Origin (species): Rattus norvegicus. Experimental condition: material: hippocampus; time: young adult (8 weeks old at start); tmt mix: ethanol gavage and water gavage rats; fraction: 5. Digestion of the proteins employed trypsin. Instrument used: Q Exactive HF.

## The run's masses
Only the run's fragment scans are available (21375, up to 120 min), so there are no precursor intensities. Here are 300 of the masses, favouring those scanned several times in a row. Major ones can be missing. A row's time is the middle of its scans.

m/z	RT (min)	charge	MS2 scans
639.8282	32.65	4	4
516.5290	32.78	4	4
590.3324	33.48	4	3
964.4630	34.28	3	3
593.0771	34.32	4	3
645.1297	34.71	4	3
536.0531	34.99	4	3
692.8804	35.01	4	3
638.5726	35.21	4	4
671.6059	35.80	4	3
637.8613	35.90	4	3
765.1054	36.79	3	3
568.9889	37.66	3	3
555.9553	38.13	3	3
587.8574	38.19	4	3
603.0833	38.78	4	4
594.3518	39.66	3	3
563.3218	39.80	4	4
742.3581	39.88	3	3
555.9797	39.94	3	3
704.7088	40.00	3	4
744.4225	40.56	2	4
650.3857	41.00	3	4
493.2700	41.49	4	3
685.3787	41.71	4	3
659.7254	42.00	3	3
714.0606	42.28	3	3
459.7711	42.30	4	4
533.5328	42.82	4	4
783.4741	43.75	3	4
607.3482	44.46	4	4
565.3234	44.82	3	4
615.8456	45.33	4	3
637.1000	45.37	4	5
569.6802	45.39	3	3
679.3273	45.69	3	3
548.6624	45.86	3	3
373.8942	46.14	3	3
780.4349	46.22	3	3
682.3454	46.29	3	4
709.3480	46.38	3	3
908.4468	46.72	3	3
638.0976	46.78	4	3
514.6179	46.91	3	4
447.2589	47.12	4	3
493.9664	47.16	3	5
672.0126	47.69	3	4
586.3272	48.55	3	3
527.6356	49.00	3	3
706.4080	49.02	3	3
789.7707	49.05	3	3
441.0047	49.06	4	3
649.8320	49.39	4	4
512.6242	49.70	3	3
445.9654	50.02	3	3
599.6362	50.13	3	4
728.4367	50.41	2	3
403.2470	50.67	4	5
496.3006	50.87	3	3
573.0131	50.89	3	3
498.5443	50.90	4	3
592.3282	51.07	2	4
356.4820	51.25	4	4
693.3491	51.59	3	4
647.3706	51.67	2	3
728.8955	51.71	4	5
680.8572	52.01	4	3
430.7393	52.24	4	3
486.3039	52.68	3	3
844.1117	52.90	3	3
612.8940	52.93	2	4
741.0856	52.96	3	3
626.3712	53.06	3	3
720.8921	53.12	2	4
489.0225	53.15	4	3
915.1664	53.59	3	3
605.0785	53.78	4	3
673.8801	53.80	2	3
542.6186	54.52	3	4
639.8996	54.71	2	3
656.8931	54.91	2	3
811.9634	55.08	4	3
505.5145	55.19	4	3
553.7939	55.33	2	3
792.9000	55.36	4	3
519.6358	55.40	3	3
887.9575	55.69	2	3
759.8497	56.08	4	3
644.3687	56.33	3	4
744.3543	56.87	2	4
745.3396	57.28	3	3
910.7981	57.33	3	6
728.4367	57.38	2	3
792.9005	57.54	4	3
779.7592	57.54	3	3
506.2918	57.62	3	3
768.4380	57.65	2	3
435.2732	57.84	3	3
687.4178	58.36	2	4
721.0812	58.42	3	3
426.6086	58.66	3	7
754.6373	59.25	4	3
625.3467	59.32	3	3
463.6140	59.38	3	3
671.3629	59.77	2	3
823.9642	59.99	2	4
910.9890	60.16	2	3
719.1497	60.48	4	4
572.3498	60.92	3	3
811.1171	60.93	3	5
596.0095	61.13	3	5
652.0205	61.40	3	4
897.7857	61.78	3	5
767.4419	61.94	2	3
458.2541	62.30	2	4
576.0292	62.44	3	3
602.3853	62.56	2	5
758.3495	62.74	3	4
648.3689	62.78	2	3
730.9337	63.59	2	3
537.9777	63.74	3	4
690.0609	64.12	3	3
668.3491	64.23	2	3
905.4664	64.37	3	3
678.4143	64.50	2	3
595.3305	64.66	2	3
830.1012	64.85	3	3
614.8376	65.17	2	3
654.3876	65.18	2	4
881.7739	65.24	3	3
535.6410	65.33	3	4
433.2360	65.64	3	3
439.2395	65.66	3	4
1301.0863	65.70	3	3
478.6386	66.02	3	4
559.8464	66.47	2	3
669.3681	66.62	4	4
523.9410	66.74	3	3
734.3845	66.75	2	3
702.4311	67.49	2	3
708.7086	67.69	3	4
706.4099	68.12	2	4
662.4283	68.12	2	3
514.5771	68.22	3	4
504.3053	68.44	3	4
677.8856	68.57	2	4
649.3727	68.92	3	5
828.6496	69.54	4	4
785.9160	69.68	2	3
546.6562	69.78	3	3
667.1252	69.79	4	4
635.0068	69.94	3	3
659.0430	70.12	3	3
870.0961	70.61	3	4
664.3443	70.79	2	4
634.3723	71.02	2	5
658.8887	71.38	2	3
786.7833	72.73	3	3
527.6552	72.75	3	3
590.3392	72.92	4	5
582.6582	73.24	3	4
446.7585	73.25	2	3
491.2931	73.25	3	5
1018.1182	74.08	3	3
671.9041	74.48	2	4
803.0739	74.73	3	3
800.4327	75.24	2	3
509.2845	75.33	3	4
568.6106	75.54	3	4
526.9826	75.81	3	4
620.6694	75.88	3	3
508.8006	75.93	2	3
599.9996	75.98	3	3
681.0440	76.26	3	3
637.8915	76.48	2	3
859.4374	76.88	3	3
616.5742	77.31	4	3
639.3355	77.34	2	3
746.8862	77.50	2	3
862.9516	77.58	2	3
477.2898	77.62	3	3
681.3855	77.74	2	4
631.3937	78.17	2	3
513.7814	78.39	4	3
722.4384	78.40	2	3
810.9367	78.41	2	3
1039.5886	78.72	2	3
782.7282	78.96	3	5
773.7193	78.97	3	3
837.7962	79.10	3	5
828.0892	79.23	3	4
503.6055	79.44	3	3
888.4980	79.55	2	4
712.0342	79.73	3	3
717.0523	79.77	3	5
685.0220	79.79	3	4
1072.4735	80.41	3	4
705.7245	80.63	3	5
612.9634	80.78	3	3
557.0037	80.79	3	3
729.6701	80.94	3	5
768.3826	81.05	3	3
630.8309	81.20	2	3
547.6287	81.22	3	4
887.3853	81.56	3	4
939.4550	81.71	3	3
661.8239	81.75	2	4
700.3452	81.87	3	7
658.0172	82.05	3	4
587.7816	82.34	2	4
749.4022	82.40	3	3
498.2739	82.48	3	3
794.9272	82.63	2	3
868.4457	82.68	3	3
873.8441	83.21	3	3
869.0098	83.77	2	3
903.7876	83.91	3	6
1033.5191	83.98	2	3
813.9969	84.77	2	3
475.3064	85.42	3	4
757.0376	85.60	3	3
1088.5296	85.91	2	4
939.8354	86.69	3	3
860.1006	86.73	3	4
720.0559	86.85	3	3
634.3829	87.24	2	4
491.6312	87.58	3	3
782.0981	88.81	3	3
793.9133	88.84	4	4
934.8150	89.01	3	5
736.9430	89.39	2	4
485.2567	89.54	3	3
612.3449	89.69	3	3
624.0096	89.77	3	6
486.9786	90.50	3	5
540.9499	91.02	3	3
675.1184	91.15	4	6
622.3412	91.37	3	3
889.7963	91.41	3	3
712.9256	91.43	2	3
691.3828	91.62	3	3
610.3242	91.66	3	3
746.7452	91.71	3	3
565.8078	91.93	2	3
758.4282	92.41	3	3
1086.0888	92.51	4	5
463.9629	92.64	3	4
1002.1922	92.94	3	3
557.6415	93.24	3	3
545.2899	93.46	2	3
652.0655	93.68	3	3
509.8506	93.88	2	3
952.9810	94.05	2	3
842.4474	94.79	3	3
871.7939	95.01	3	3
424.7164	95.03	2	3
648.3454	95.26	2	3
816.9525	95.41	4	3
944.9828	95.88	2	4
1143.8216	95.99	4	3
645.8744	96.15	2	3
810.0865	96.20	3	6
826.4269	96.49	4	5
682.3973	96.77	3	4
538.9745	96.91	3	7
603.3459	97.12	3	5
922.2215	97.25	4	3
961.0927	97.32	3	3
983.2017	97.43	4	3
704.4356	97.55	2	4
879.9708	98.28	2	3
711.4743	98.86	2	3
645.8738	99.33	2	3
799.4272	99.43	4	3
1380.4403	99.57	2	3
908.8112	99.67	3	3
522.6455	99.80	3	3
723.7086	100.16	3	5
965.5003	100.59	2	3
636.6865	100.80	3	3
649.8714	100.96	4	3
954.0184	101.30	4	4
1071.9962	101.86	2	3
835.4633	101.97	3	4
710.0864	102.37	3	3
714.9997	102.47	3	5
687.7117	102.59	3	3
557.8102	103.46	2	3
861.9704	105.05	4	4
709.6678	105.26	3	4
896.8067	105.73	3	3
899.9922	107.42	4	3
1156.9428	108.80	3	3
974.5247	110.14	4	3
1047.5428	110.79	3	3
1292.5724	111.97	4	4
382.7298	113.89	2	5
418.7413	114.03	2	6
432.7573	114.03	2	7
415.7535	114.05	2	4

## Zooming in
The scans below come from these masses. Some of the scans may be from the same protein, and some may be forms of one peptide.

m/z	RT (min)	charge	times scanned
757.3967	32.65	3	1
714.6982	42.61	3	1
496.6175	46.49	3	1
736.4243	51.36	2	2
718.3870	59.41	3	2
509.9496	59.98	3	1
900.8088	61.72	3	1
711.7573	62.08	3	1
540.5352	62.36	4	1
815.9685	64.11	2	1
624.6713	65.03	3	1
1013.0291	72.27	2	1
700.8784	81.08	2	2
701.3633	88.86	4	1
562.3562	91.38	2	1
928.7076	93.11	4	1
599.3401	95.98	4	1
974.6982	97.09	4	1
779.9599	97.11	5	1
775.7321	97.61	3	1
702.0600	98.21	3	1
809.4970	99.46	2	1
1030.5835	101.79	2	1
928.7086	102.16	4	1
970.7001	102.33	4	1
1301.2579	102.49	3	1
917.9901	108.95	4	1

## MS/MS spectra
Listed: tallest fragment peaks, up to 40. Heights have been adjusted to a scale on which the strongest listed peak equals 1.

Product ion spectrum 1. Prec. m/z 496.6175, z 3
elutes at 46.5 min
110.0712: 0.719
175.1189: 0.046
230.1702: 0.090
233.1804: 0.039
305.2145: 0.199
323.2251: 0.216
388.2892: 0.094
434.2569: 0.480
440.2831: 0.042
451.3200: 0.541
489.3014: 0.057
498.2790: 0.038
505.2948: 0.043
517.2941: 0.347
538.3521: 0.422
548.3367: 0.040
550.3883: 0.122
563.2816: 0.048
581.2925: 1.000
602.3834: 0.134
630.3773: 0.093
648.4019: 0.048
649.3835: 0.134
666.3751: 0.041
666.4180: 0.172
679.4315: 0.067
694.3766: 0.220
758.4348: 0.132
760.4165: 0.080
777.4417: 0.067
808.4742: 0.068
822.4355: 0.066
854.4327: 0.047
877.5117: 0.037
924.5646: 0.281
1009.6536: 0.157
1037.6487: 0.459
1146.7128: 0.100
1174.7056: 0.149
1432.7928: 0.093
Sequence: (tmtpro)-EM(ox)LQQSK(tmtpro), 99%
From: Heat shock protein HSP 90-alpha (Hsp90aa1, P82995) (or a close relative)
Annotated peaks: tag ion = 305.2145 | b1 = 434.2569 | y1 = 451.3200 | b2-CH4SO = 517.2941 | y2 = 538.3521 | b2-H2O = 563.2816 | b2 = 581.2925 | b3-CH4SO = 630.3773 | y3-H2O = 648.4019 | y3-NH3 = 649.3835 | a3 = 666.3751 | b3 = 694.3766 | b4-CH4SO = 758.4348 | y4-NH3 = 777.4417 | b4 = 822.4355

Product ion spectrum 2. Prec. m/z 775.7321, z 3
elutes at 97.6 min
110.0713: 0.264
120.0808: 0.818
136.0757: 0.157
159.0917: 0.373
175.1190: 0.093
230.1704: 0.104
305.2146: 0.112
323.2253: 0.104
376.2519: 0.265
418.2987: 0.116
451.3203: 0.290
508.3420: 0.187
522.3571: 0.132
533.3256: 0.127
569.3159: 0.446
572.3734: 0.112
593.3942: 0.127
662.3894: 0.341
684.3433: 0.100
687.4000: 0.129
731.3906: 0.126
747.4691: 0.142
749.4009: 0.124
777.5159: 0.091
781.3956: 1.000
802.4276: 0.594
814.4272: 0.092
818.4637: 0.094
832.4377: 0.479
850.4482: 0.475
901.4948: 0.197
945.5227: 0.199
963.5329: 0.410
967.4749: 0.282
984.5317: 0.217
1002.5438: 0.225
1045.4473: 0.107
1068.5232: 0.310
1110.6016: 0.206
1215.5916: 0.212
Sequence: (tmtpro)-LDESTLFFTWPDGHVTR, 99%
From: Trimethyllysine dioxygenase, mitochondrial (Tmlhe, Q91ZW6)
Annotated peaks: Imm-H = 110.0713 | Imm-F = 120.0808 | Imm-W = 159.0917 | y1 = 175.1190 | tag ion = 305.2146 | b1 = 418.2987 | b2 = 533.3256 | y5 = 569.3159 | y6 = 684.3433 | b4-H2O = 731.3906 | b4 = 749.4009 | y7 = 781.3956 | b5-H2O = 832.4377 | b5 = 850.4482 | b6-H2O = 945.5227 | b6 = 963.5329 | y8 = 967.4749 | y9 = 1068.5232 | b7 = 1110.6016 | y10 = 1215.5916

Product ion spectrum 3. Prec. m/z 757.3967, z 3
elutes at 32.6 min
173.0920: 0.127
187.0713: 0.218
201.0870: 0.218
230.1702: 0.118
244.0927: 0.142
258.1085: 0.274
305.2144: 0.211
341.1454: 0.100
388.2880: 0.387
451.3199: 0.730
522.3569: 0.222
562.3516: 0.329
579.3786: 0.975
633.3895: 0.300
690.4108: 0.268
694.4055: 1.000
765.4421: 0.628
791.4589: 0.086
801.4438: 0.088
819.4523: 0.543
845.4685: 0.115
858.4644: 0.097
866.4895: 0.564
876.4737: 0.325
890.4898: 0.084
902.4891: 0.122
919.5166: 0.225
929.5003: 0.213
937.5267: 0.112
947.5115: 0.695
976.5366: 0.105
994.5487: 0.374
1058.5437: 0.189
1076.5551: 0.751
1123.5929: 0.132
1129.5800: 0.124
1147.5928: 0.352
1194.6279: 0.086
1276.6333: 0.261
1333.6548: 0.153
Sequence: K(tmtpro)EAGEGAEAEGATADGAK(tmtpro), 98%
From: Myristoylated alanine-rich C-kinase substrate (Marcks, P30009)
Annotated peaks: int. AT = 173.0920 | int. GE = 187.0713 | int. EA = 201.0870 | int. GEG = 244.0927 | int. EAG = 258.1085 | tag ion = 305.2144 | y1 = 451.3199 | y2 = 522.3569 | b2 = 562.3516 | y3 = 579.3786 | b3 = 633.3895 | b4 = 690.4108 | y4 = 694.4055 | y5 = 765.4421 | a5 = 791.4589 | b5-H2O = 801.4438 | b5 = 819.4523 | b6-H2O = 858.4644 | y6 = 866.4895 | b6 = 876.4737 | y7-H2O = 919.5166 | b7-H2O = 929.5003 | y7 = 937.5267 | b7 = 947.5115 | y8-H2O = 976.5366 | y8 = 994.5487 | b8-H2O = 1058.5437 | b8 = 1076.5551 | y9 = 1123.5929 | b9-H2O = 1129.5800 | b9 = 1147.5928 | y10 = 1194.6279 | b10 = 1276.6333 | b11 = 1333.6548

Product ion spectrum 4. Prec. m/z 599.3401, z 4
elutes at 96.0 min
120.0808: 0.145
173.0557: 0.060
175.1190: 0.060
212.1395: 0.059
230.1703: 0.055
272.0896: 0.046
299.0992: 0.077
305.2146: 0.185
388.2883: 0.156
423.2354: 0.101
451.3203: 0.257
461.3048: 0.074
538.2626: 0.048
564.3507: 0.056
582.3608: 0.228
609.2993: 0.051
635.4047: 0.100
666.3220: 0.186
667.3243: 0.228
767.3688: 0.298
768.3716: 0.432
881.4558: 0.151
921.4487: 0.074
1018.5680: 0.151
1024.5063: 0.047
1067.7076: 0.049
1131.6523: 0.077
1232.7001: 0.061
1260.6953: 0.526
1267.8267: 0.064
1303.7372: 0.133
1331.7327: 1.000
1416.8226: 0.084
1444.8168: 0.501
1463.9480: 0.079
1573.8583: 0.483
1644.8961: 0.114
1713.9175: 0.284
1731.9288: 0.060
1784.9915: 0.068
Sequence: (tmtpro)-TIRPMDIEAIEAS(-h2o)VMK(tmtpro), 80%; (tmtpro)-TIRPMDIEAIE(-h2o)ASVMK(tmtpro), 5%
Too few site-determining ions to place the modification firmly.
From: Pyruvate dehydrogenase E1 component subunit beta, mitochondrial (Pdhb, P49432)
Annotated peaks (top candidate): tag ion = 305.2146 | y1 = 451.3203 | y2-H2O = 564.3507 | y2 = 582.3608 | b6 = 1018.5680 | b7 = 1131.6523 | a8 = 1232.7001 | b8 = 1260.6953 | a9 = 1303.7372 | b9 = 1331.7327 | a10 = 1416.8226 | b10 = 1444.8168 | b11 = 1573.8583 | b12 = 1644.8961 | b13 = 1713.9175

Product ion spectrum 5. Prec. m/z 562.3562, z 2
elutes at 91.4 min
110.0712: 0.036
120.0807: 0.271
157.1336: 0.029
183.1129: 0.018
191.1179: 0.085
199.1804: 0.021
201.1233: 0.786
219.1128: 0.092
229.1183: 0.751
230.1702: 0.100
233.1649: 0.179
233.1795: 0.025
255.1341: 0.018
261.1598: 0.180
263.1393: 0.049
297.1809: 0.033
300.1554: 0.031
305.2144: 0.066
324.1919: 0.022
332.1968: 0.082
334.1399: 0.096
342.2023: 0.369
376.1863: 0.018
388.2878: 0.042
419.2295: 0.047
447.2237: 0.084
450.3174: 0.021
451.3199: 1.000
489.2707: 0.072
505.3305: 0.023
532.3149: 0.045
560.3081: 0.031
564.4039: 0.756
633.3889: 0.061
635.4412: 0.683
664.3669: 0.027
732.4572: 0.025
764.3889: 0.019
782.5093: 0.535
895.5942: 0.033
Sequence: DIIFAIK(tmtpro), 90%
From: Pyruvate dehydrogenase E1 component subunit beta, mitochondrial (Pdhb, P49432)
Annotated peaks: Imm-F = 120.0807 | int. FA-CO = 191.1179 | a2 = 201.1233 | int. FA = 219.1128 | b2 = 229.1183 | int. IF-CO = 233.1649 | int. IF = 261.1598 | tag ion = 305.2144 | b3-H2O = 324.1919 | int. IFA = 332.1968 | b3 = 342.2023 | y1 = 451.3199 | b4 = 489.2707 | a5 = 532.3149 | b5 = 560.3081 | y2 = 564.4039 | y3 = 635.4412 | y4 = 782.5093 | y5 = 895.5942

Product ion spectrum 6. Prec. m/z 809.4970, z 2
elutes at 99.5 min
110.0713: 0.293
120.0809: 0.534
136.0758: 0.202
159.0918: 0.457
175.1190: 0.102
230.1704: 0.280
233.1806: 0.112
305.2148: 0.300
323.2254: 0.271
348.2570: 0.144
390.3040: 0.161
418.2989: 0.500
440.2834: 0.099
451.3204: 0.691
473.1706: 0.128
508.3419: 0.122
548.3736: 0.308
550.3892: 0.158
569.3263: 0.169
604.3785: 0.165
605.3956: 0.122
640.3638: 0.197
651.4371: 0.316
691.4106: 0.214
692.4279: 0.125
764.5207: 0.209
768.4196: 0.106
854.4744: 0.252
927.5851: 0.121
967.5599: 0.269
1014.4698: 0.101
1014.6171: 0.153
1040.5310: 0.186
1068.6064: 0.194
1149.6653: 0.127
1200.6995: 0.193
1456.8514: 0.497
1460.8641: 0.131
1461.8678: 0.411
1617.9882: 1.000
Sequence: (tmtpro)-LWSYLTVK(tmtpro), 99%
From: Inter-alpha-trypsin inhibitor heavy chain 5 (Itih5, M0RAR2)
Annotated peaks: Imm-Y = 136.0758 | Imm-W = 159.0918 | tag ion = 305.2148 | a1 = 390.3040 | b1 = 418.2989 | y1 = 451.3204 | y2 = 550.3892 | b2 = 604.3785 | y3 = 651.4371 | b3 = 691.4106 | y4 = 764.5207 | b4 = 854.4744 | y5 = 927.5851 | b5 = 967.5599 | y6 = 1014.6171 | b6 = 1068.6064 | b7-H2O = 1149.6653 | y7 = 1200.6995 | prec = 1617.9882

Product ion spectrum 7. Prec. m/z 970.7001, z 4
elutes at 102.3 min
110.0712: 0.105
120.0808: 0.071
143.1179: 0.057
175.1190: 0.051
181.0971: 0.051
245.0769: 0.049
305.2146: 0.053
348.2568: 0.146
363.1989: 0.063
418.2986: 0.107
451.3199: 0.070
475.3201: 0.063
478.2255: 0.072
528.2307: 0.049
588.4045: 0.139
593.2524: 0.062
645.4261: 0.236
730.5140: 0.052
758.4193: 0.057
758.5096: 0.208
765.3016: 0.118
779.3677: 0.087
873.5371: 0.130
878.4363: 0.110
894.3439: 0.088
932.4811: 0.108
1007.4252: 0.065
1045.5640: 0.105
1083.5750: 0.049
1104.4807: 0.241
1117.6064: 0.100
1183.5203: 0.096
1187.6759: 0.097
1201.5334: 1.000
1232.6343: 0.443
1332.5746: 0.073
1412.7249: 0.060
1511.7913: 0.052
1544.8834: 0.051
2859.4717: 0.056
Sequence: (tmtpro)-LGLGIDEDDPTVDDTSAAVTEEMPPLEGDDDTSR, 99%
From: Heat shock protein HSP 90-alpha (Hsp90aa1, P82995)
Annotated peaks: y1 = 175.1190 | int. DE = 245.0769 | tag ion = 305.2146 | y3 = 363.1989 | b1 = 418.2986 | b2 = 475.3201 | y4 = 478.2255 | int. PTVDD = 528.2307 | b3 = 588.4045 | y5 = 593.2524 | b4 = 645.4261 | a5 = 730.5140 | b5 = 758.5096 | y7 = 765.3016 | b6 = 873.5371 | y8 = 894.3439 | y9 = 1007.4252 | y10 = 1104.4807 | b8 = 1117.6064 | y11-H2O = 1183.5203 | y11 = 1201.5334 | b9 = 1232.6343 | y12 = 1332.5746 | b11-H2O = 1412.7249 | b12-H2O = 1511.7913

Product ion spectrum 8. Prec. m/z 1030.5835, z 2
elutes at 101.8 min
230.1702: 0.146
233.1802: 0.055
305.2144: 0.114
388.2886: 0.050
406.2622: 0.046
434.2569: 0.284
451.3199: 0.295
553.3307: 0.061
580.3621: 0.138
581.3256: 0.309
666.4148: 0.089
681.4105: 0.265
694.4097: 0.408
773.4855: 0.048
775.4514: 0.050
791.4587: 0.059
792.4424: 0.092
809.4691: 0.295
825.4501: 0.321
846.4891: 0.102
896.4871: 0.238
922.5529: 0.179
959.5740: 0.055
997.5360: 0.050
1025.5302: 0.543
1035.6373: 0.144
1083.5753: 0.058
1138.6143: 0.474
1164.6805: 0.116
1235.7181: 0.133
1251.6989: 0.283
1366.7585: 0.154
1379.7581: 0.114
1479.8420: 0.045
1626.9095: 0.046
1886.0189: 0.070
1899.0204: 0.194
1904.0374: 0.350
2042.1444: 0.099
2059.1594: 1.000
Sequence: (tmtpro)-EFIMAELLQTEK(tmtpro), 55%; (tmtpro)-EFIMAELIQTEK(tmtpro), 45%
The I/L forms fit the peaks equally well.
From: Triple functional domain protein (Trio, F1M0Z1) (or a close relative)
Annotated peaks (top candidate): tag ion = 305.2144 | a1 = 406.2622 | b1 = 434.2569 | y1 = 451.3199 | a2 = 553.3307 | y2 = 580.3621 | b2 = 581.3256 | a3 = 666.4148 | y3 = 681.4105 | b3 = 694.4097 | y4-H2O = 791.4587 | y4-NH3 = 792.4424 | y4 = 809.4691 | b4 = 825.4501 | b5 = 896.4871 | y5 = 922.5529 | a6 = 997.5360 | b6 = 1025.5302 | y6 = 1035.6373 | b7 = 1138.6143 | y7 = 1164.6805 | y8 = 1235.7181 | b8 = 1251.6989 | y9 = 1366.7585 | b9 = 1379.7581 | y10 = 1479.8420 | y11 = 1626.9095

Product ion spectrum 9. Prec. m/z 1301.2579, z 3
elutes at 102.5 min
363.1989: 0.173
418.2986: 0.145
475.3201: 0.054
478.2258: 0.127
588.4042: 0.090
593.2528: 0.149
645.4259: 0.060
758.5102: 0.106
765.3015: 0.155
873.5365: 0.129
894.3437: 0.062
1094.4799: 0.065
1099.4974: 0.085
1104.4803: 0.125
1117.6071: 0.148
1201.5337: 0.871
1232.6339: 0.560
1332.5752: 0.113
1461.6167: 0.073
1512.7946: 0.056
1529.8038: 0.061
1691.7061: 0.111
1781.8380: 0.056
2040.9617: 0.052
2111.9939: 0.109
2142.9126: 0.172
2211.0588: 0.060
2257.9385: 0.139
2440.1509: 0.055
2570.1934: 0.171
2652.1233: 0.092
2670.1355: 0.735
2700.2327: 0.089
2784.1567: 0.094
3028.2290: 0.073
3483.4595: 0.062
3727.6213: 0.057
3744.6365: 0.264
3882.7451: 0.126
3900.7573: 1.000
Compared with scan 7, the neutral mass is about 21.98 Da heavier. Recurring here: that scan's y3, y4, y5, y7, y8, y10, y11 and y12.
Sequence: (tmtpro)-LGLGIDEDDPTVDDTSAAVTEEMPPLEGDDDTSR, carrying a sodium ion in place of a proton (+21.982 Da) at an undetermined site, 90%
From: Heat shock protein HSP 90-alpha (Hsp90aa1, P82995)
Annotated peaks: y3 = 363.1989 | b1 = 418.2986 | b2 = 475.3201 | y4 = 478.2258 | b3 = 588.4042 | y5 = 593.2528 | b4 = 645.4259 | b5 = 758.5102 | y7 = 765.3015 | b6 = 873.5365 | y8 = 894.3437 | y10 = 1104.4803 | b8 = 1117.6071 | y11 = 1201.5337 | b9 = 1232.6339 | y12 = 1332.5752 | y13 = 1461.6167 | b12 = 1529.8038 | y15 = 1691.7061 | b14 = 1781.8380 | b17 = 2040.9617 | b18 = 2111.9939 | b19 = 2211.0588 | y21 = 2257.9385 | b22 = 2570.1934 | y25-H2O = 2652.1233 | y25 = 2670.1355 | b33 = 3727.6213

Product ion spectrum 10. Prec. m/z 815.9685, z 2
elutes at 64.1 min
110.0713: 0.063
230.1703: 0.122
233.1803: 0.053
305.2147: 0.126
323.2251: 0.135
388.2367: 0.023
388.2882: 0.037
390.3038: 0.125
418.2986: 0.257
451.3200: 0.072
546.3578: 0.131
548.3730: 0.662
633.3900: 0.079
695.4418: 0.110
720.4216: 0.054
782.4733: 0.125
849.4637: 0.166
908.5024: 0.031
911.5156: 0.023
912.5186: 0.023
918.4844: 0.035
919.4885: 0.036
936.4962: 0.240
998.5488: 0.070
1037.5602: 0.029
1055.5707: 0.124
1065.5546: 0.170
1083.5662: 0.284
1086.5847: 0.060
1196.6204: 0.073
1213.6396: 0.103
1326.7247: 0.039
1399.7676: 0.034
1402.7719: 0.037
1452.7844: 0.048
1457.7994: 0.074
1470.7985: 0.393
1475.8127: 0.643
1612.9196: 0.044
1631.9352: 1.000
Sequence: (tmtpro)-IQSSESFPK(tmtpro), 99%
From: Triple functional domain protein (Trio, F1M0Z1)
Annotated peaks: tag ion = 305.2147 | a1 = 390.3038 | b1 = 418.2986 | y1 = 451.3200 | b2 = 546.3578 | y2 = 548.3730 | b3 = 633.3900 | y3 = 695.4418 | b4 = 720.4216 | y4 = 782.4733 | b5 = 849.4637 | a6 = 908.5024 | y5 = 911.5156 | y5 13C = 912.5186 | b6-H2O = 918.4844 | b6-H2O 13C = 919.4885 | b6 = 936.4962 | y6 = 998.5488 | a7 = 1055.5707 | b7-H2O = 1065.5546 | b7 = 1083.5662 | y8-NH3 = 1196.6204 | y8 = 1213.6396

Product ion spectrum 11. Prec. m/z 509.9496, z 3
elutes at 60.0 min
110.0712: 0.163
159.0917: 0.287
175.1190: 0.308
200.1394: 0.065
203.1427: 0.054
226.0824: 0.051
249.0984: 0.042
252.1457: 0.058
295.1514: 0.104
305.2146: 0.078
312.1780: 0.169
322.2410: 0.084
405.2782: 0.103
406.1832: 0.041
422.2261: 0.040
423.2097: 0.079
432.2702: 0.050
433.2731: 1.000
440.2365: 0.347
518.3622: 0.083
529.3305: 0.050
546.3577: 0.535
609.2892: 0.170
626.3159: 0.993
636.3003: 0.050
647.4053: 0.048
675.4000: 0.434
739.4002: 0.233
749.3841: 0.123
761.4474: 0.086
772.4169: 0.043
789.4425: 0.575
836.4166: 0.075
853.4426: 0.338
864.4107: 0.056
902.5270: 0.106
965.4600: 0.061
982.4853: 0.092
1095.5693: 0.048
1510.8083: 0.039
Sequence: (tmtpro)-QLENIWQHR, 99%
From: Triple functional domain protein (Trio, F1M0Z1)
Annotated peaks: Imm-H = 110.0712 | Imm-W = 159.0917 | y1 = 175.1190 | y2-NH3 = 295.1514 | tag ion = 305.2146 | y2 = 312.1780 | a1 = 405.2782 | y3-H2O = 422.2261 | y3-NH3 = 423.2097 | b1 = 433.2731 | y3 = 440.2365 | a2 = 518.3622 | b2-NH3 = 529.3305 | b2 = 546.3577 | y4-NH3 = 609.2892 | y4 = 626.3159 | a3 = 647.4053 | b3 = 675.4000 | y5 = 739.4002 | a4 = 761.4474 | b4-NH3 = 772.4169 | b4 = 789.4425 | y6-NH3 = 836.4166 | y6 = 853.4426 | b5 = 902.5270 | y7-NH3 = 965.4600 | y7 = 982.4853 | y8 = 1095.5693

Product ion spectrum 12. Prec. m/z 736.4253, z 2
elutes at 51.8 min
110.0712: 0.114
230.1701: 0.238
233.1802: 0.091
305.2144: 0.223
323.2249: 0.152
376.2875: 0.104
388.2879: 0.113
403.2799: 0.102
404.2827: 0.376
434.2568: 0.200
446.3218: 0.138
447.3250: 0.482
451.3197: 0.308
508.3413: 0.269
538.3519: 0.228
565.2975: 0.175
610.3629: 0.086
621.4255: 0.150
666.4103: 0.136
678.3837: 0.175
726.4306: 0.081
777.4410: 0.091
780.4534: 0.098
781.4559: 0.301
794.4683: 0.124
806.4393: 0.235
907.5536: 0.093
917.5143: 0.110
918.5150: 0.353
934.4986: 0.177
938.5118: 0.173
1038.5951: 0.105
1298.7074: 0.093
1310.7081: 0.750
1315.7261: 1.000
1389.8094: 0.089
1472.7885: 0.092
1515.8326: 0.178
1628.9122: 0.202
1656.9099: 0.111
Against scan 1, the neutral mass is about 15.99 Da lighter. Recurring here: that scan's b1, y1 and y2. Shifted by that mass: that scan's b2 to 565.2975, b3 to 678.3837, b4 to 806.4393.
Sequence: (tmtpro)-EMLQQSK(tmtpro), 99%
From: Heat shock protein HSP 90-alpha (Hsp90aa1, P82995) (or a close relative)
Annotated peaks: tag ion = 305.2144 | b1 = 434.2568 | y1 = 451.3197 | y2 = 538.3519 | b2 = 565.2975 | y3 = 666.4103 | b3 = 678.3837 | y4-NH3 = 777.4410 | y4 = 794.4683 | b4 = 806.4393 | y5 = 907.5536 | b5 = 934.4986 | y6 = 1038.5951

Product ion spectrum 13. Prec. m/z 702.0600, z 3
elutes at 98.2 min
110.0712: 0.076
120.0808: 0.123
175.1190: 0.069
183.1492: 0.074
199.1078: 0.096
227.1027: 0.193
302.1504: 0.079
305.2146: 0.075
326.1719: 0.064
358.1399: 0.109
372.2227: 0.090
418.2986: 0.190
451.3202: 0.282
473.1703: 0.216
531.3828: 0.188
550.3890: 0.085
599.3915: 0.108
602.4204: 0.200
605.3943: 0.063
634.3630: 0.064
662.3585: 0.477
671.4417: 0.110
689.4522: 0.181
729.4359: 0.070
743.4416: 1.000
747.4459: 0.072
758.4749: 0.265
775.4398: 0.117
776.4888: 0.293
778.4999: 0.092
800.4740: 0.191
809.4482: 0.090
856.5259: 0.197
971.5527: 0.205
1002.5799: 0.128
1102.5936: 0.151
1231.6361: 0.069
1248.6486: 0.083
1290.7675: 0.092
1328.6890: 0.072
Sequence: (tmtpro)-IIASSPEMDLPTVSALR, 99%
From: Pyrroline-5-carboxylate reductase 2 (Pycr2, Q6AY23)
Annotated peaks: y1 = 175.1190 | int. PT = 199.1078 | int. PE = 227.1027 | tag ion = 305.2146 | int. DLP = 326.1719 | y7(2+) = 372.2227 | b1 = 418.2986 | int. PEMD = 473.1703 | b2 = 531.3828 | b3 = 602.4204 | b4-H2O = 671.4417 | b4 = 689.4522 | y7 = 743.4416 | b5-H2O = 758.4749 | b5 = 776.4888 | y8 = 856.5259 | y9 = 971.5527 | b7 = 1002.5799 | y10 = 1102.5936 | y11 = 1231.6361 | b9 = 1248.6486 | y12 = 1328.6890

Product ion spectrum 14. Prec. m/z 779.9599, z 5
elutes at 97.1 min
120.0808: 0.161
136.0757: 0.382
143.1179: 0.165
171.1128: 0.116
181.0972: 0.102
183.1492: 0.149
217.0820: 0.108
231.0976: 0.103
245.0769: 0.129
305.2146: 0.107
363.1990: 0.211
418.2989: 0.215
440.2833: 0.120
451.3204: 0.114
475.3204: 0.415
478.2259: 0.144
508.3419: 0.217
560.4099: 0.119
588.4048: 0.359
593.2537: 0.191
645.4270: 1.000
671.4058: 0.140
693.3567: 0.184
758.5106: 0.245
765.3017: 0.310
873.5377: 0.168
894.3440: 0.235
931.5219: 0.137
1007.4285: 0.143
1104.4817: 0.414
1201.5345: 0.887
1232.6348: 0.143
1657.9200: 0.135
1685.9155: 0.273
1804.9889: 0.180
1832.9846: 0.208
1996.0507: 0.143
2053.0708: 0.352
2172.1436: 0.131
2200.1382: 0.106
Relative to scan 7, the neutral mass is about 15.99 Da heavier. Shared peaks include scan 7's y3, y4, y5, y7, y8, y9, y10 and y11.
Sequence: (tmtpro)-LGLGIDEDDPTVDDTSAAVTEEM(ox)PPLEGDDDTSR, 90%
From: Heat shock protein HSP 90-alpha (Hsp90aa1, P82995)
Annotated peaks: int. GL-CO = 143.1179 | int. GL = 171.1128 | int. DT = 217.0820 | int. TE = 231.0976 | int. DE = 245.0769 | tag ion = 305.2146 | y3 = 363.1990 | b1 = 418.2989 | b2 = 475.3204 | y4 = 478.2259 | a3 = 560.4099 | b3 = 588.4048 | y5 = 593.2537 | b4 = 645.4270 | b5 = 758.5106 | y7 = 765.3017 | b6 = 873.5377 | y8 = 894.3440 | y9 = 1007.4285 | y10 = 1104.4817 | y11 = 1201.5345 | b9 = 1232.6348

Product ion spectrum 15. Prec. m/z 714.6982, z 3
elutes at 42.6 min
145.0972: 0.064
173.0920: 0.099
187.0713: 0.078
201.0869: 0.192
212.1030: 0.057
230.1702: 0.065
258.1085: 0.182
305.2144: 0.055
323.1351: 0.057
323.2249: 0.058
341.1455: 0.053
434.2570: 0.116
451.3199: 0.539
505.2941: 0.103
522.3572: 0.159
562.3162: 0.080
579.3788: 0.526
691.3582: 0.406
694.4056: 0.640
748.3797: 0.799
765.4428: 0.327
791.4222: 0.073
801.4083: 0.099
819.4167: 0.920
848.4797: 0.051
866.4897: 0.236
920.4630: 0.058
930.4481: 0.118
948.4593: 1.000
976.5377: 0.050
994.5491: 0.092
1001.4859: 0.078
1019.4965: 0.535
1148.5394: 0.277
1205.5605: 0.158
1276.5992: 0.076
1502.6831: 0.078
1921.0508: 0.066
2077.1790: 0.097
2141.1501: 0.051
Compared with scan 3, the neutral mass is about 128.10 Da lighter. Recurring here: scan 3's y1, y2, y3, y4, y5, y6 and y8. Shifted by that mass: that scan's b2 to 434.2570 (b1 here), b3 to 505.2941 (b2 here), b4 to 562.3162 (b3 here), b5 to 691.3582 (b4 here), b6 to 748.3797 (b5 here).
Sequence: (tmtpro)-EAGEGAEAEGATADGAK(tmtpro), 99%
From: Myristoylated alanine-rich C-kinase substrate (Marcks, P30009)
Annotated peaks: int. AT-CO = 145.0972 | int. AT = 173.0920 | int. GE = 187.0713 | int. AE = 201.0869 | int. AGE = 258.1085 | tag ion = 305.2144 | b1 = 434.2570 | y1 = 451.3199 | b2 = 505.2941 | y2 = 522.3572 | b3 = 562.3162 | y3 = 579.3788 | b4 = 691.3582 | y4 = 694.4056 | b5 = 748.3797 | y5 = 765.4428 | a6 = 791.4222 | b6-H2O = 801.4083 | b6 = 819.4167 | y6-H2O = 848.4797 | y6 = 866.4897 | a7 = 920.4630 | b7-H2O = 930.4481 | b7 = 948.4593 | y8-H2O = 976.5377 | y8 = 994.5491 | b8-H2O = 1001.4859 | b8 = 1019.4965 | b9 = 1148.5394 | b10 = 1205.5605 | b11 = 1276.5992

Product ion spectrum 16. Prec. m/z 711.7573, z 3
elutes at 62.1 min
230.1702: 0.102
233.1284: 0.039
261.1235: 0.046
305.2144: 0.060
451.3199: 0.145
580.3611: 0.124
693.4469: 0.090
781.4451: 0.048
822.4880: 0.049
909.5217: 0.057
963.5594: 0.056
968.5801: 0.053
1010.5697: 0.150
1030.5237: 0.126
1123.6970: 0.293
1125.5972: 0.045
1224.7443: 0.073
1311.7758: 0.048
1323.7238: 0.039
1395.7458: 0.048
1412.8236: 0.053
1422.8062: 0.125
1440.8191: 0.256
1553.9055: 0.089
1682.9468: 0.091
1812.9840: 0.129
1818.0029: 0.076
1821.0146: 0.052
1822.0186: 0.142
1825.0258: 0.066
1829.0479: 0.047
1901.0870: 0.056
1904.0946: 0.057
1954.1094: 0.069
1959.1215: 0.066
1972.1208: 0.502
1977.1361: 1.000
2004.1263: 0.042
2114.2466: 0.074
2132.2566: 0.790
Sequence: (tmtpro)-K(tmtpro)ASLDTSELEK(tmtpro), 99%
From: Triple functional domain protein (Trio, F1M0Z1)
Annotated peaks: tag ion = 305.2144 | y1 = 451.3199 | y2 = 580.3611 | y3 = 693.4469 | y4 = 822.4880 | y5 = 909.5217 | y6 = 1010.5697 | b5 = 1123.6970 | y7 = 1125.5972 | b6 = 1224.7443 | b7 = 1311.7758 | a8 = 1412.8236 | b8-H2O = 1422.8062 | b8 = 1440.8191 | b9 = 1553.9055 | b10 = 1682.9468

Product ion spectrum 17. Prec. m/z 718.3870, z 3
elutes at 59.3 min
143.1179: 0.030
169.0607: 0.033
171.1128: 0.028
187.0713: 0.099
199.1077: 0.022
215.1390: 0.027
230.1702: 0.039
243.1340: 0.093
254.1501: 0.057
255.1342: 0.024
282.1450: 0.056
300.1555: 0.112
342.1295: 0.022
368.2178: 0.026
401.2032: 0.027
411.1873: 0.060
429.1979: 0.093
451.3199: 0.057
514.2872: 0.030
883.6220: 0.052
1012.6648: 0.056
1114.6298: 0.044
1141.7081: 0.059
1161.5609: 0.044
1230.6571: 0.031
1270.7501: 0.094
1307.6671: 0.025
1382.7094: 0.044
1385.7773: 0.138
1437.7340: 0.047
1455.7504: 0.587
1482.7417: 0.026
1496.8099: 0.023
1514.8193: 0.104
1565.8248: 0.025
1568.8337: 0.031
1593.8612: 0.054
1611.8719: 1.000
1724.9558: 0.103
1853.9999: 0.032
Sequence: EGLELPEDEEEK(tmtpro)K(tmtpro), 99%
From: Heat shock protein HSP 90-alpha (Hsp90aa1, P82995) (or a close relative)
Annotated peaks: int. GL-CO = 143.1179 | b2-H2O = 169.0607 | int. GL = 171.1128 | b2 = 187.0713 | int. LE-CO = 215.1390 | int. LE = 243.1340 | b3-H2O = 282.1450 | b3 = 300.1555 | int. PED = 342.1295 | a4 = 401.2032 | b4-H2O = 411.1873 | b4 = 429.1979 | y1 = 451.3199 | y2 = 883.6220 | y3 = 1012.6648 | y4 = 1141.7081 | y5 = 1270.7501 | y6 = 1385.7773 | y7-H2O = 1496.8099 | y7 = 1514.8193 | y8-H2O = 1593.8612 | y8 = 1611.8719 | y9 = 1724.9558 | y10 = 1853.9999

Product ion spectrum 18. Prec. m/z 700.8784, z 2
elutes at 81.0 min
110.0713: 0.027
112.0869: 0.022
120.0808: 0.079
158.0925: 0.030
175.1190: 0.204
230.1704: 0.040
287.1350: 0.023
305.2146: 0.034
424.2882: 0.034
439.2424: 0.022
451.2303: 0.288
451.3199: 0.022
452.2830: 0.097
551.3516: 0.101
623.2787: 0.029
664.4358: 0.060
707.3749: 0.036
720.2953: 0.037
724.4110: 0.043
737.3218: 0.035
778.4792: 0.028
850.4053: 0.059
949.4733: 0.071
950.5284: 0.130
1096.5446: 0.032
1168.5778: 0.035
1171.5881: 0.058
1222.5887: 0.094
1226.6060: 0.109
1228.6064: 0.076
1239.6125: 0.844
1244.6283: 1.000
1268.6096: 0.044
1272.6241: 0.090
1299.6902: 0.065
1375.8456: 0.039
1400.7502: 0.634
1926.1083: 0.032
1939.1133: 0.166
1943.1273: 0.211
Sequence: (tmtpro)-FVLNGDFER, 99%
From: Contactin-associated protein 1 (Cntnap1, P97846)
Annotated peaks: Imm-R-NH3 = 112.0869 | Imm-F = 120.0808 | y1-NH3 = 158.0925 | y1 = 175.1190 | y2-NH3 = 287.1350 | tag ion = 305.2146 | a1 = 424.2882 | y3 = 451.2303 | b1 = 452.2830 | b2 = 551.3516 | y5 = 623.2787 | b3 = 664.4358 | y6-NH3 = 720.2953 | y6 = 737.3218 | b4 = 778.4792 | y7 = 850.4053 | y8 = 949.4733 | b6 = 950.5284 | prec = 1400.7502

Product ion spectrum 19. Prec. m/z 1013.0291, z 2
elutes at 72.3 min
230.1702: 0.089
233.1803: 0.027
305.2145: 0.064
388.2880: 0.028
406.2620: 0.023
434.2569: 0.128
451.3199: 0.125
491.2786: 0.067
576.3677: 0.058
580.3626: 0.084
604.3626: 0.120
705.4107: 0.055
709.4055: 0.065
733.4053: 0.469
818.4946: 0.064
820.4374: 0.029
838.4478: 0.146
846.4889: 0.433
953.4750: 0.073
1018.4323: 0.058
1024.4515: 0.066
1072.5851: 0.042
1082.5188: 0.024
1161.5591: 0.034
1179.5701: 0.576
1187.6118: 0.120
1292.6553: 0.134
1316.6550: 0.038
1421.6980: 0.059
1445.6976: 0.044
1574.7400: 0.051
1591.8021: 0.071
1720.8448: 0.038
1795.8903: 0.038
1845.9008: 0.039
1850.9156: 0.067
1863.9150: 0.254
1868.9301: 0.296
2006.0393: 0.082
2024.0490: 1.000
Sequence: (tmtpro)-EGLELPEDEEEK(tmtpro), 99%
From: Heat shock protein HSP 90-alpha (Hsp90aa1, P82995) (or a close relative)
Annotated peaks: tag ion = 305.2145 | a1 = 406.2620 | b1 = 434.2569 | y1 = 451.3199 | b2 = 491.2786 | a3 = 576.3677 | y2 = 580.3626 | b3 = 604.3626 | a4 = 705.4107 | y3 = 709.4055 | b4 = 733.4053 | a5 = 818.4946 | y4-H2O = 820.4374 | y4 = 838.4478 | b5 = 846.4889 | y5 = 953.4750 | b7 = 1072.5851 | y6 = 1082.5188 | y7-H2O = 1161.5591 | y7 = 1179.5701 | b8 = 1187.6118 | y8 = 1292.6553 | b9 = 1316.6550 | y9 = 1421.6980 | b10 = 1445.6976 | b11 = 1574.7400 | y11 = 1591.8021

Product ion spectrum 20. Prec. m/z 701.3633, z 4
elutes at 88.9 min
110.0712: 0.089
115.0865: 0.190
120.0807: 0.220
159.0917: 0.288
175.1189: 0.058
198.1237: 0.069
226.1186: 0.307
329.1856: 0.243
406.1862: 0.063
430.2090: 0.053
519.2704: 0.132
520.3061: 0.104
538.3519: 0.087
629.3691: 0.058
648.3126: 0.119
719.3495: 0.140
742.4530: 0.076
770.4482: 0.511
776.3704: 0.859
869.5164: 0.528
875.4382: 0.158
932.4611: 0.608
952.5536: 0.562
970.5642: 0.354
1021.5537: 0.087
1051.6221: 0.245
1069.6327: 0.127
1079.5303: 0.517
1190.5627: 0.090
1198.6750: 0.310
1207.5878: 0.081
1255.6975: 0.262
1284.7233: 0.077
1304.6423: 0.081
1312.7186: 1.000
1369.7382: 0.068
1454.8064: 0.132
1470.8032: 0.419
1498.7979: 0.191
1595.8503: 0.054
Sequence: (tmtpro)-TNHLVTVEGGWPQFGVGAEIC(cam)AR, 99%
From: Pyruvate dehydrogenase E1 component subunit beta, mitochondrial (Pdhb, P49432)
Annotated peaks: Imm-H = 110.0712 | Imm-F = 120.0807 | Imm-W = 159.0917 | y1 = 175.1189 | int. PQ-CO = 198.1237 | int. PQ = 226.1186 | b3(2+) = 329.1856 | y3 = 406.1862 | int. PQFG = 430.2090 | y4 = 519.2704 | b2 = 520.3061 | a3 = 629.3691 | y5 = 648.3126 | y6 = 719.3495 | a4 = 742.4530 | b4 = 770.4482 | y7 = 776.3704 | b5 = 869.5164 | y8 = 875.4382 | y9 = 932.4611 | b6-H2O = 952.5536 | b6 = 970.5642 | b7-H2O = 1051.6221 | b7 = 1069.6327 | y10 = 1079.5303 | y11-NH3 = 1190.5627 | b8 = 1198.6750 | y11 = 1207.5878 | b9 = 1255.6975 | a10 = 1284.7233 | y12 = 1304.6423 | b10 = 1312.7186 | a11 = 1470.8032 | b11 = 1498.7979 | b12 = 1595.8503

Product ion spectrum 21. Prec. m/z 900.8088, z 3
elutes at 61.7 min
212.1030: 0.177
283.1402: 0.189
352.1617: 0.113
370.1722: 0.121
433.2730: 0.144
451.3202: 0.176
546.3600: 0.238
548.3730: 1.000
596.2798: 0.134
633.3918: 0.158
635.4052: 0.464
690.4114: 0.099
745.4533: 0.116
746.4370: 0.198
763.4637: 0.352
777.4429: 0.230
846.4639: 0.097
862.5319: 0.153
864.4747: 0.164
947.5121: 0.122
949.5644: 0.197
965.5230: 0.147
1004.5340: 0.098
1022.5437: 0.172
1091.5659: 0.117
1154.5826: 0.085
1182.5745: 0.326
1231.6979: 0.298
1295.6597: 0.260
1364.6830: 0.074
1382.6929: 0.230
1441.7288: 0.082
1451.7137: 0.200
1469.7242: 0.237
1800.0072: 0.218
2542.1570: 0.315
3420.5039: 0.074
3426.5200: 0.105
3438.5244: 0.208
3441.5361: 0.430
Sequence: (tmtpro)-QISGSSTGC(cam)LSSPNASVQSPK(tmtpro), 99%
From: Influenza virus NS1A binding protein (Predicted), isoform CRA_b (Ivns1abp, A6ICS0)
Annotated peaks: int. PN = 212.1030 | int. PNA = 283.1402 | int. SPNA = 370.1722 | b1 = 433.2730 | y1 = 451.3202 | b2 = 546.3600 | y2 = 548.3730 | b3 = 633.3918 | y3 = 635.4052 | b4 = 690.4114 | y4-H2O = 745.4533 | y4-NH3 = 746.4370 | y4 = 763.4637 | b5 = 777.4429 | b6-H2O = 846.4639 | y5 = 862.5319 | b6 = 864.4747 | b7-H2O = 947.5121 | y6 = 949.5644 | b7 = 965.5230 | b8-H2O = 1004.5340 | b8 = 1022.5437 | a9 = 1154.5826 | b9 = 1182.5745 | y9 = 1231.6979 | b10 = 1295.6597 | b11-H2O = 1364.6830 | b11 = 1382.6929 | a12 = 1441.7288 | b12-H2O = 1451.7137 | b12 = 1469.7242

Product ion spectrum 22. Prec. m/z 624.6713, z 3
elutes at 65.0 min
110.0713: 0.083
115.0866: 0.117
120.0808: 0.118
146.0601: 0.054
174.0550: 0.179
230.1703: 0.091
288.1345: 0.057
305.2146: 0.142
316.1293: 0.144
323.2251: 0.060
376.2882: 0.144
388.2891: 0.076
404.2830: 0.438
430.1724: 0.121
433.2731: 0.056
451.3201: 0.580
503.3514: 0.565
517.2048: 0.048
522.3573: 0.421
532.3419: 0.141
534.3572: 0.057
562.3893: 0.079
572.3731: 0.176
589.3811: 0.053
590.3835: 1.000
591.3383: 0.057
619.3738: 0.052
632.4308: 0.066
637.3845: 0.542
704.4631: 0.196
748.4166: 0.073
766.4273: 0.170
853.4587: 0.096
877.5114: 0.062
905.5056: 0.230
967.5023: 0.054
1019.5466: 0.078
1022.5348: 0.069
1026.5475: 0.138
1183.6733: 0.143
Sequence: (tmtpro)-VVSPW(diox)NSEDAK(tmtpro), 90%
From: Pyruvate dehydrogenase E1 component subunit beta, mitochondrial (Pdhb, P49432)
Annotated peaks: int. PW(diox)-CO = 288.1345 | tag ion = 305.2146 | int. PW(diox) = 316.1293 | a1 = 376.2882 | b1 = 404.2830 | int. PW(diox)N = 430.1724 | y1 = 451.3201 | b2 = 503.3514 | int. SPW(diox)N = 517.2048 | y2 = 522.3573 | a3 = 562.3893 | b3-H2O = 572.3731 | b3 = 590.3835 | y3-H2O = 619.3738 | y3 = 637.3845 | y4-H2O = 748.4166 | y4 = 766.4273 | y5 = 853.4587 | a5 = 877.5114 | b5 = 905.5056 | y6 = 967.5023 | b6 = 1019.5466

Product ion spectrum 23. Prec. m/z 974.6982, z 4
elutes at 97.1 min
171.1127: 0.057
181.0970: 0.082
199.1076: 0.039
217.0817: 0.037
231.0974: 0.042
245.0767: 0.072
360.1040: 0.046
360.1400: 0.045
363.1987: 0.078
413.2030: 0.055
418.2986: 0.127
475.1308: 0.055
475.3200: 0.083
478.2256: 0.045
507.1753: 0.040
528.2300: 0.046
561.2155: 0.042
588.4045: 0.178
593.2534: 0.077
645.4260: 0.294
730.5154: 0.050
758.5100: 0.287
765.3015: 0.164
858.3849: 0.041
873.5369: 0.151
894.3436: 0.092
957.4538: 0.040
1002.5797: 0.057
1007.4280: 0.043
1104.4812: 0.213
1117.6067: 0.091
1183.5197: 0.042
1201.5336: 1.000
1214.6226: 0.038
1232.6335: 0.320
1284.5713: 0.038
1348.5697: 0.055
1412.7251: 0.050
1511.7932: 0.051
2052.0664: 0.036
Same neutral mass as scan 14, in a different charge state and at about the same time. Recurring here: scan 14's y3, y4, y5, y7, y8, y9, y10 and y11.
Sequence: (tmtpro)-LGLGIDEDDPTVDDTSAAVTEEM(ox)PPLEGDDDTSR, 99%
From: Heat shock protein HSP 90-alpha (Hsp90aa1, P82995)
Annotated peaks: int. GL = 171.1127 | int. PT-H2O = 181.0970 | int. PT = 199.1076 | int. DT = 217.0817 | int. TE = 231.0974 | int. DE = 245.0767 | int. DED = 360.1040 | int. TEE = 360.1400 | y3 = 363.1987 | int. DPTV = 413.2030 | b1 = 418.2986 | int. DEDD = 475.1308 | b2 = 475.3200 | y4 = 478.2256 | int. TEEM(ox) = 507.1753 | int. PTVDD = 528.2300 | b3 = 588.4045 | y5 = 593.2534 | b4 = 645.4260 | a5 = 730.5154 | b5 = 758.5100 | y7 = 765.3015 | b6 = 873.5369 | y8 = 894.3436 | b7 = 1002.5797 | y9 = 1007.4280 | y10 = 1104.4812 | b8 = 1117.6067 | y11-H2O = 1183.5197 | y11 = 1201.5336 | b9-H2O = 1214.6226 | b9 = 1232.6335 | y12-CH4SO = 1284.5713 | y12 = 1348.5697 | b11-H2O = 1412.7251 | b12-H2O = 1511.7932

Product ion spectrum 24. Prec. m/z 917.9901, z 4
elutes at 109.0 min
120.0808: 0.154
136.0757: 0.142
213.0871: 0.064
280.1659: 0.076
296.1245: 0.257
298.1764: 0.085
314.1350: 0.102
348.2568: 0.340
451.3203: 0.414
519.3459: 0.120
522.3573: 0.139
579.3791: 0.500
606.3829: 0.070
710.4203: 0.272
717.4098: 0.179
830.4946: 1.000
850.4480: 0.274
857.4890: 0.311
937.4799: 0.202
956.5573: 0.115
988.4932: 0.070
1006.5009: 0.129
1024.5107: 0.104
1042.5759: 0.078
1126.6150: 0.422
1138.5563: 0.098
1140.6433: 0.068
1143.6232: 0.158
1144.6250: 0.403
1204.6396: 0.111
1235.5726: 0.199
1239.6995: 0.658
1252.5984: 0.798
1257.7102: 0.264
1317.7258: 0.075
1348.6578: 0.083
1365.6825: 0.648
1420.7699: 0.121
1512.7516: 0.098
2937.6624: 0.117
Sequence: (tmtpro)-TLSEDSSNNIFLSPISISAALTM(ox)VFMGAK(tmtpro), 99%
From: Serpin B6 (Serpinb6a, A0ABK0LM84)
Annotated peaks: Imm-F = 120.0808 | int. LSP-H2O = 280.1659 | int. LSP = 298.1764 | y1 = 451.3203 | b2 = 519.3459 | y2 = 522.3573 | y3 = 579.3791 | b3 = 606.3829 | y4 = 710.4203 | b4-H2O = 717.4098 | b5 = 850.4480 | y5 = 857.4890 | b6 = 937.4799 | y6 = 956.5573 | b7-H2O = 1006.5009 | b7 = 1024.5107 | b8 = 1138.5563 | y8-CH4SO = 1140.6433 | y19-H2O(2+) = 1143.6232 | y8 = 1204.6396 | b9-NH3 = 1235.5726 | b9 = 1252.5984 | y9 = 1317.7258 | b10-NH3 = 1348.6578 | b10 = 1365.6825 | b11 = 1512.7516

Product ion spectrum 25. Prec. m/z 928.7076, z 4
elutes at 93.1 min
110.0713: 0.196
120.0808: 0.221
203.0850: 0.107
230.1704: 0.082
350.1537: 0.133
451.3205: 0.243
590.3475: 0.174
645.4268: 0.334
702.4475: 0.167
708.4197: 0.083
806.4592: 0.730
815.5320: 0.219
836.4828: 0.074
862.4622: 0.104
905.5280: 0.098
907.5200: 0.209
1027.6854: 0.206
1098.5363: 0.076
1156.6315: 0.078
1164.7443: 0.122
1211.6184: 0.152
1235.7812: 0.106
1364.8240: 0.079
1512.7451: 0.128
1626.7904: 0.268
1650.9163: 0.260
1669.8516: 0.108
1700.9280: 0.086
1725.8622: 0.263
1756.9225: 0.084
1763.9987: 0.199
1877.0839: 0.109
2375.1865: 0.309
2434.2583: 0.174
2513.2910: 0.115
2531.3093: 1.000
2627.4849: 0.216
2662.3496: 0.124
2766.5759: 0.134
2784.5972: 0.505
Sequence: (tmtpro)-MAFLDAAGC(cam)LMPPAYEPWTEHNVPEEK(tmtpro), 60%
From: Syntaxin-binding protein 5 (Stxbp5, Q9WU70), if the peptide is right
Annotated peaks: Imm-H = 110.0713 | Imm-F = 120.0808 | y1 = 451.3205 | y4 = 806.4592 | y5 = 905.5280 | y7 = 1156.6315 | y11 = 1669.8516

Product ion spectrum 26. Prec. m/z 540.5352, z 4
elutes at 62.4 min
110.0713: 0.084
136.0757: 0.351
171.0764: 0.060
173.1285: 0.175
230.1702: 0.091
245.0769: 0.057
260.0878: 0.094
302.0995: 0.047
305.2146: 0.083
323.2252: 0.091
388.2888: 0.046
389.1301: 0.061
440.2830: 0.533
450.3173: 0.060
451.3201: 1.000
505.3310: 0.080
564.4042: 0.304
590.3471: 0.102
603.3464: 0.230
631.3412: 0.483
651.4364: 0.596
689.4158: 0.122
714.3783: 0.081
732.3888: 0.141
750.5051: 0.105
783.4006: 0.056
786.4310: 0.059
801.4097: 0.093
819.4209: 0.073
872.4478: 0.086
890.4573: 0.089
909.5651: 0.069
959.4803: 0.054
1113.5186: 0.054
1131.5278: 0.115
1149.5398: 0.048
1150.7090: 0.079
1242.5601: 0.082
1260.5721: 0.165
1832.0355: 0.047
Sequence: (tmtpro)-YYTSASGDEMVSLK(tmtpro), 99%
From: Heat shock protein HSP 90-alpha (Hsp90aa1, P82995)
Annotated peaks: Imm-Y = 136.0757 | int. DE = 245.0769 | int. SGD = 260.0878 | int. GDE = 302.0995 | tag ion = 305.2146 | int. SGDE = 389.1301 | a1 = 440.2830 | y1 = 451.3201 | y2 = 564.4042 | a2 = 603.3464 | b2 = 631.3412 | y3 = 651.4364 | y11(2+) = 714.3783 | b3 = 732.3888 | y4 = 750.5051 | b4-H2O = 801.4097 | b4 = 819.4209 | b5-H2O = 872.4478 | b5 = 890.4573 | b6-H2O = 959.4803 | b8-H2O = 1131.5278 | b8 = 1149.5398 | b9-H2O = 1260.5721

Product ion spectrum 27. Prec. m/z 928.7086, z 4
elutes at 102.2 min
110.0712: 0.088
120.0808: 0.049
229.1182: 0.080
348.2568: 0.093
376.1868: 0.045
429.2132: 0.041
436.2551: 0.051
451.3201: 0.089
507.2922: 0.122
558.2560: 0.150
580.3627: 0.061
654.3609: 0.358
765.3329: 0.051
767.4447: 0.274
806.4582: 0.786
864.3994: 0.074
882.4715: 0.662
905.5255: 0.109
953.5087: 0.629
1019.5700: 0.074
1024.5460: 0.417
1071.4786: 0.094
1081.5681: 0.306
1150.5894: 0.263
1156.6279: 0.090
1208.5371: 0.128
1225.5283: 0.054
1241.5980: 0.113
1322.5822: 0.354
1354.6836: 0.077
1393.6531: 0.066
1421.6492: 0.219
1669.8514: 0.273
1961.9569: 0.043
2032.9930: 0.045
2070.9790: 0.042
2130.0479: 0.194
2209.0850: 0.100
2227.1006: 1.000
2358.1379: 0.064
Sequence: (tmtpro)-MAFLDAAGC(cam)LMPPAYEPWTEHNVPEEK(tmtpro), 99%
From: Syntaxin-binding protein 5 (Stxbp5, Q9WU70)
Annotated peaks: Imm-H = 110.0712 | Imm-F = 120.0808 | int. LD = 229.1182 | int. FLD = 376.1868 | int. PPAY = 429.2132 | b1 = 436.2551 | y1 = 451.3201 | b2 = 507.2922 | int. PPAYE = 558.2560 | y2 = 580.3627 | b3 = 654.3609 | int. PWTEHN = 765.3329 | b4 = 767.4447 | y4 = 806.4582 | b5 = 882.4715 | y5 = 905.5255 | b6 = 953.5087 | y6 = 1019.5700 | b7 = 1024.5460 | b8 = 1081.5681 | y7 = 1156.6279 | b9 = 1241.5980 | b10 = 1354.6836 | y11 = 1669.8514 | y13 = 1961.9569 | y14 = 2032.9930 | y15 = 2130.0479 | y16-H2O = 2209.0850 | y16 = 2227.1006 | y17 = 2358.1379

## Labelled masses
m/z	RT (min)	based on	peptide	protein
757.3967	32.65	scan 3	K(tmtpro)EAGEGAEAEGATADGAK(tmtpro)	Marcks
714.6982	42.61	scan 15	(tmtpro)-EAGEGAEAEGATADGAK(tmtpro)	Marcks
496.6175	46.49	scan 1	(tmtpro)-EM(ox)LQQSK(tmtpro)	Hsp90aa1 (or a close relative)
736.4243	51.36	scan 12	(tmtpro)-EMLQQSK(tmtpro)	Hsp90aa1 (or a close relative)
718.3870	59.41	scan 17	EGLELPEDEEEK(tmtpro)K(tmtpro)	Hsp90aa1 (or a close relative)
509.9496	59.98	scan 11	(tmtpro)-QLENIWQHR	Trio
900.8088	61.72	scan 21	(tmtpro)-QISGSSTGC(cam)LSSPNASVQSPK(tmtpro)	Ivns1abp
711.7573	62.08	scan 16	(tmtpro)-K(tmtpro)ASLDTSELEK(tmtpro)	Trio
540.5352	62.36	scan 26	(tmtpro)-YYTSASGDEMVSLK(tmtpro)	Hsp90aa1
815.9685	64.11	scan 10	(tmtpro)-IQSSESFPK(tmtpro)	Trio
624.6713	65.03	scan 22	(tmtpro)-VVSPW(diox)NSEDAK(tmtpro)	Pdhb
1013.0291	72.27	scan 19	(tmtpro)-EGLELPEDEEEK(tmtpro)	Hsp90aa1 (or a close relative)
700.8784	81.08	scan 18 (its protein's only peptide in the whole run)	(tmtpro)-FVLNGDFER	Cntnap1 (rests on one peptide)
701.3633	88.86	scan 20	(tmtpro)-TNHLVTVEGGWPQFGVGAEIC(cam)AR	Pdhb
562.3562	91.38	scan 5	DIIFAIK(tmtpro)	Pdhb
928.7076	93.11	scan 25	(tmtpro)-MAFLDAAGC(cam)LMPPAYEPWTEHNVPEEK(tmtpro) (uncertain)	Stxbp5, if the peptide is right
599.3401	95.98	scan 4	(tmtpro)-TIRPMDIEAIEAS(-h2o)VMK(tmtpro) (site uncertain)	Pdhb
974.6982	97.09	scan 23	(tmtpro)-LGLGIDEDDPTVDDTSAAVTEEM(ox)PPLEGDDDTSR	Hsp90aa1
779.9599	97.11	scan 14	(tmtpro)-LGLGIDEDDPTVDDTSAAVTEEM(ox)PPLEGDDDTSR	Hsp90aa1
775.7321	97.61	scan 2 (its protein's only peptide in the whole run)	(tmtpro)-LDESTLFFTWPDGHVTR	Tmlhe (rests on one peptide)
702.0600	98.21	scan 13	(tmtpro)-IIASSPEMDLPTVSALR	Pycr2
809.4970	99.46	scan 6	(tmtpro)-LWSYLTVK(tmtpro)	Itih5
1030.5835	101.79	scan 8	(tmtpro)-EFIMAELLQTEK(tmtpro) (I or L uncertain)	Trio (or a close relative)
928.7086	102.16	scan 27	(tmtpro)-MAFLDAAGC(cam)LMPPAYEPWTEHNVPEEK(tmtpro)	Stxbp5
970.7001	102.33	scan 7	(tmtpro)-LGLGIDEDDPTVDDTSAAVTEEMPPLEGDDDTSR	Hsp90aa1
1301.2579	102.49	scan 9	(tmtpro)-LGLGIDEDDPTVDDTSAAVTEEMPPLEGDDDTSR plus a sodium ion in place of a proton (+21.982 Da), site not determined	Hsp90aa1
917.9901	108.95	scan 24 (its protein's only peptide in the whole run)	(tmtpro)-TLSEDSSNNIFLSPISISAALTM(ox)VFMGAK(tmtpro)	Serpinb6a (rests on one peptide)

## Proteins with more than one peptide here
- Scans 1, 7, 9, 12, 14, 17, 19, 23 and 26: 5 peptides of Heat shock protein HSP 90-alpha (Hsp90aa1, P82995). These scans cover residues 402-408, 466-479, 548-560 and 695-728 of its 733 residues. 3 of the peptides could also come from a close relative.
- Scans 3 and 15: 2 peptides of Myristoylated alanine-rich C-kinase substrate (Marcks, P30009). These scans cover residues 169-186 of its 309 residues.
- Scans 4, 5, 20 and 22: 4 peptides of Pyruvate dehydrogenase E1 component subunit beta, mitochondrial (Pdhb, P49432). These scans cover residues 174-184, 270-308 and 348-354 of its 359 residues.
- Scans 8, 10, 11 and 16: 4 peptides of Triple functional domain protein (Trio, F1M0Z1). These scans cover residues 286-294, 550-558, 1294-1305 and 2121-2131 of its 3100 residues. 1 of the peptides could also come from a close relative.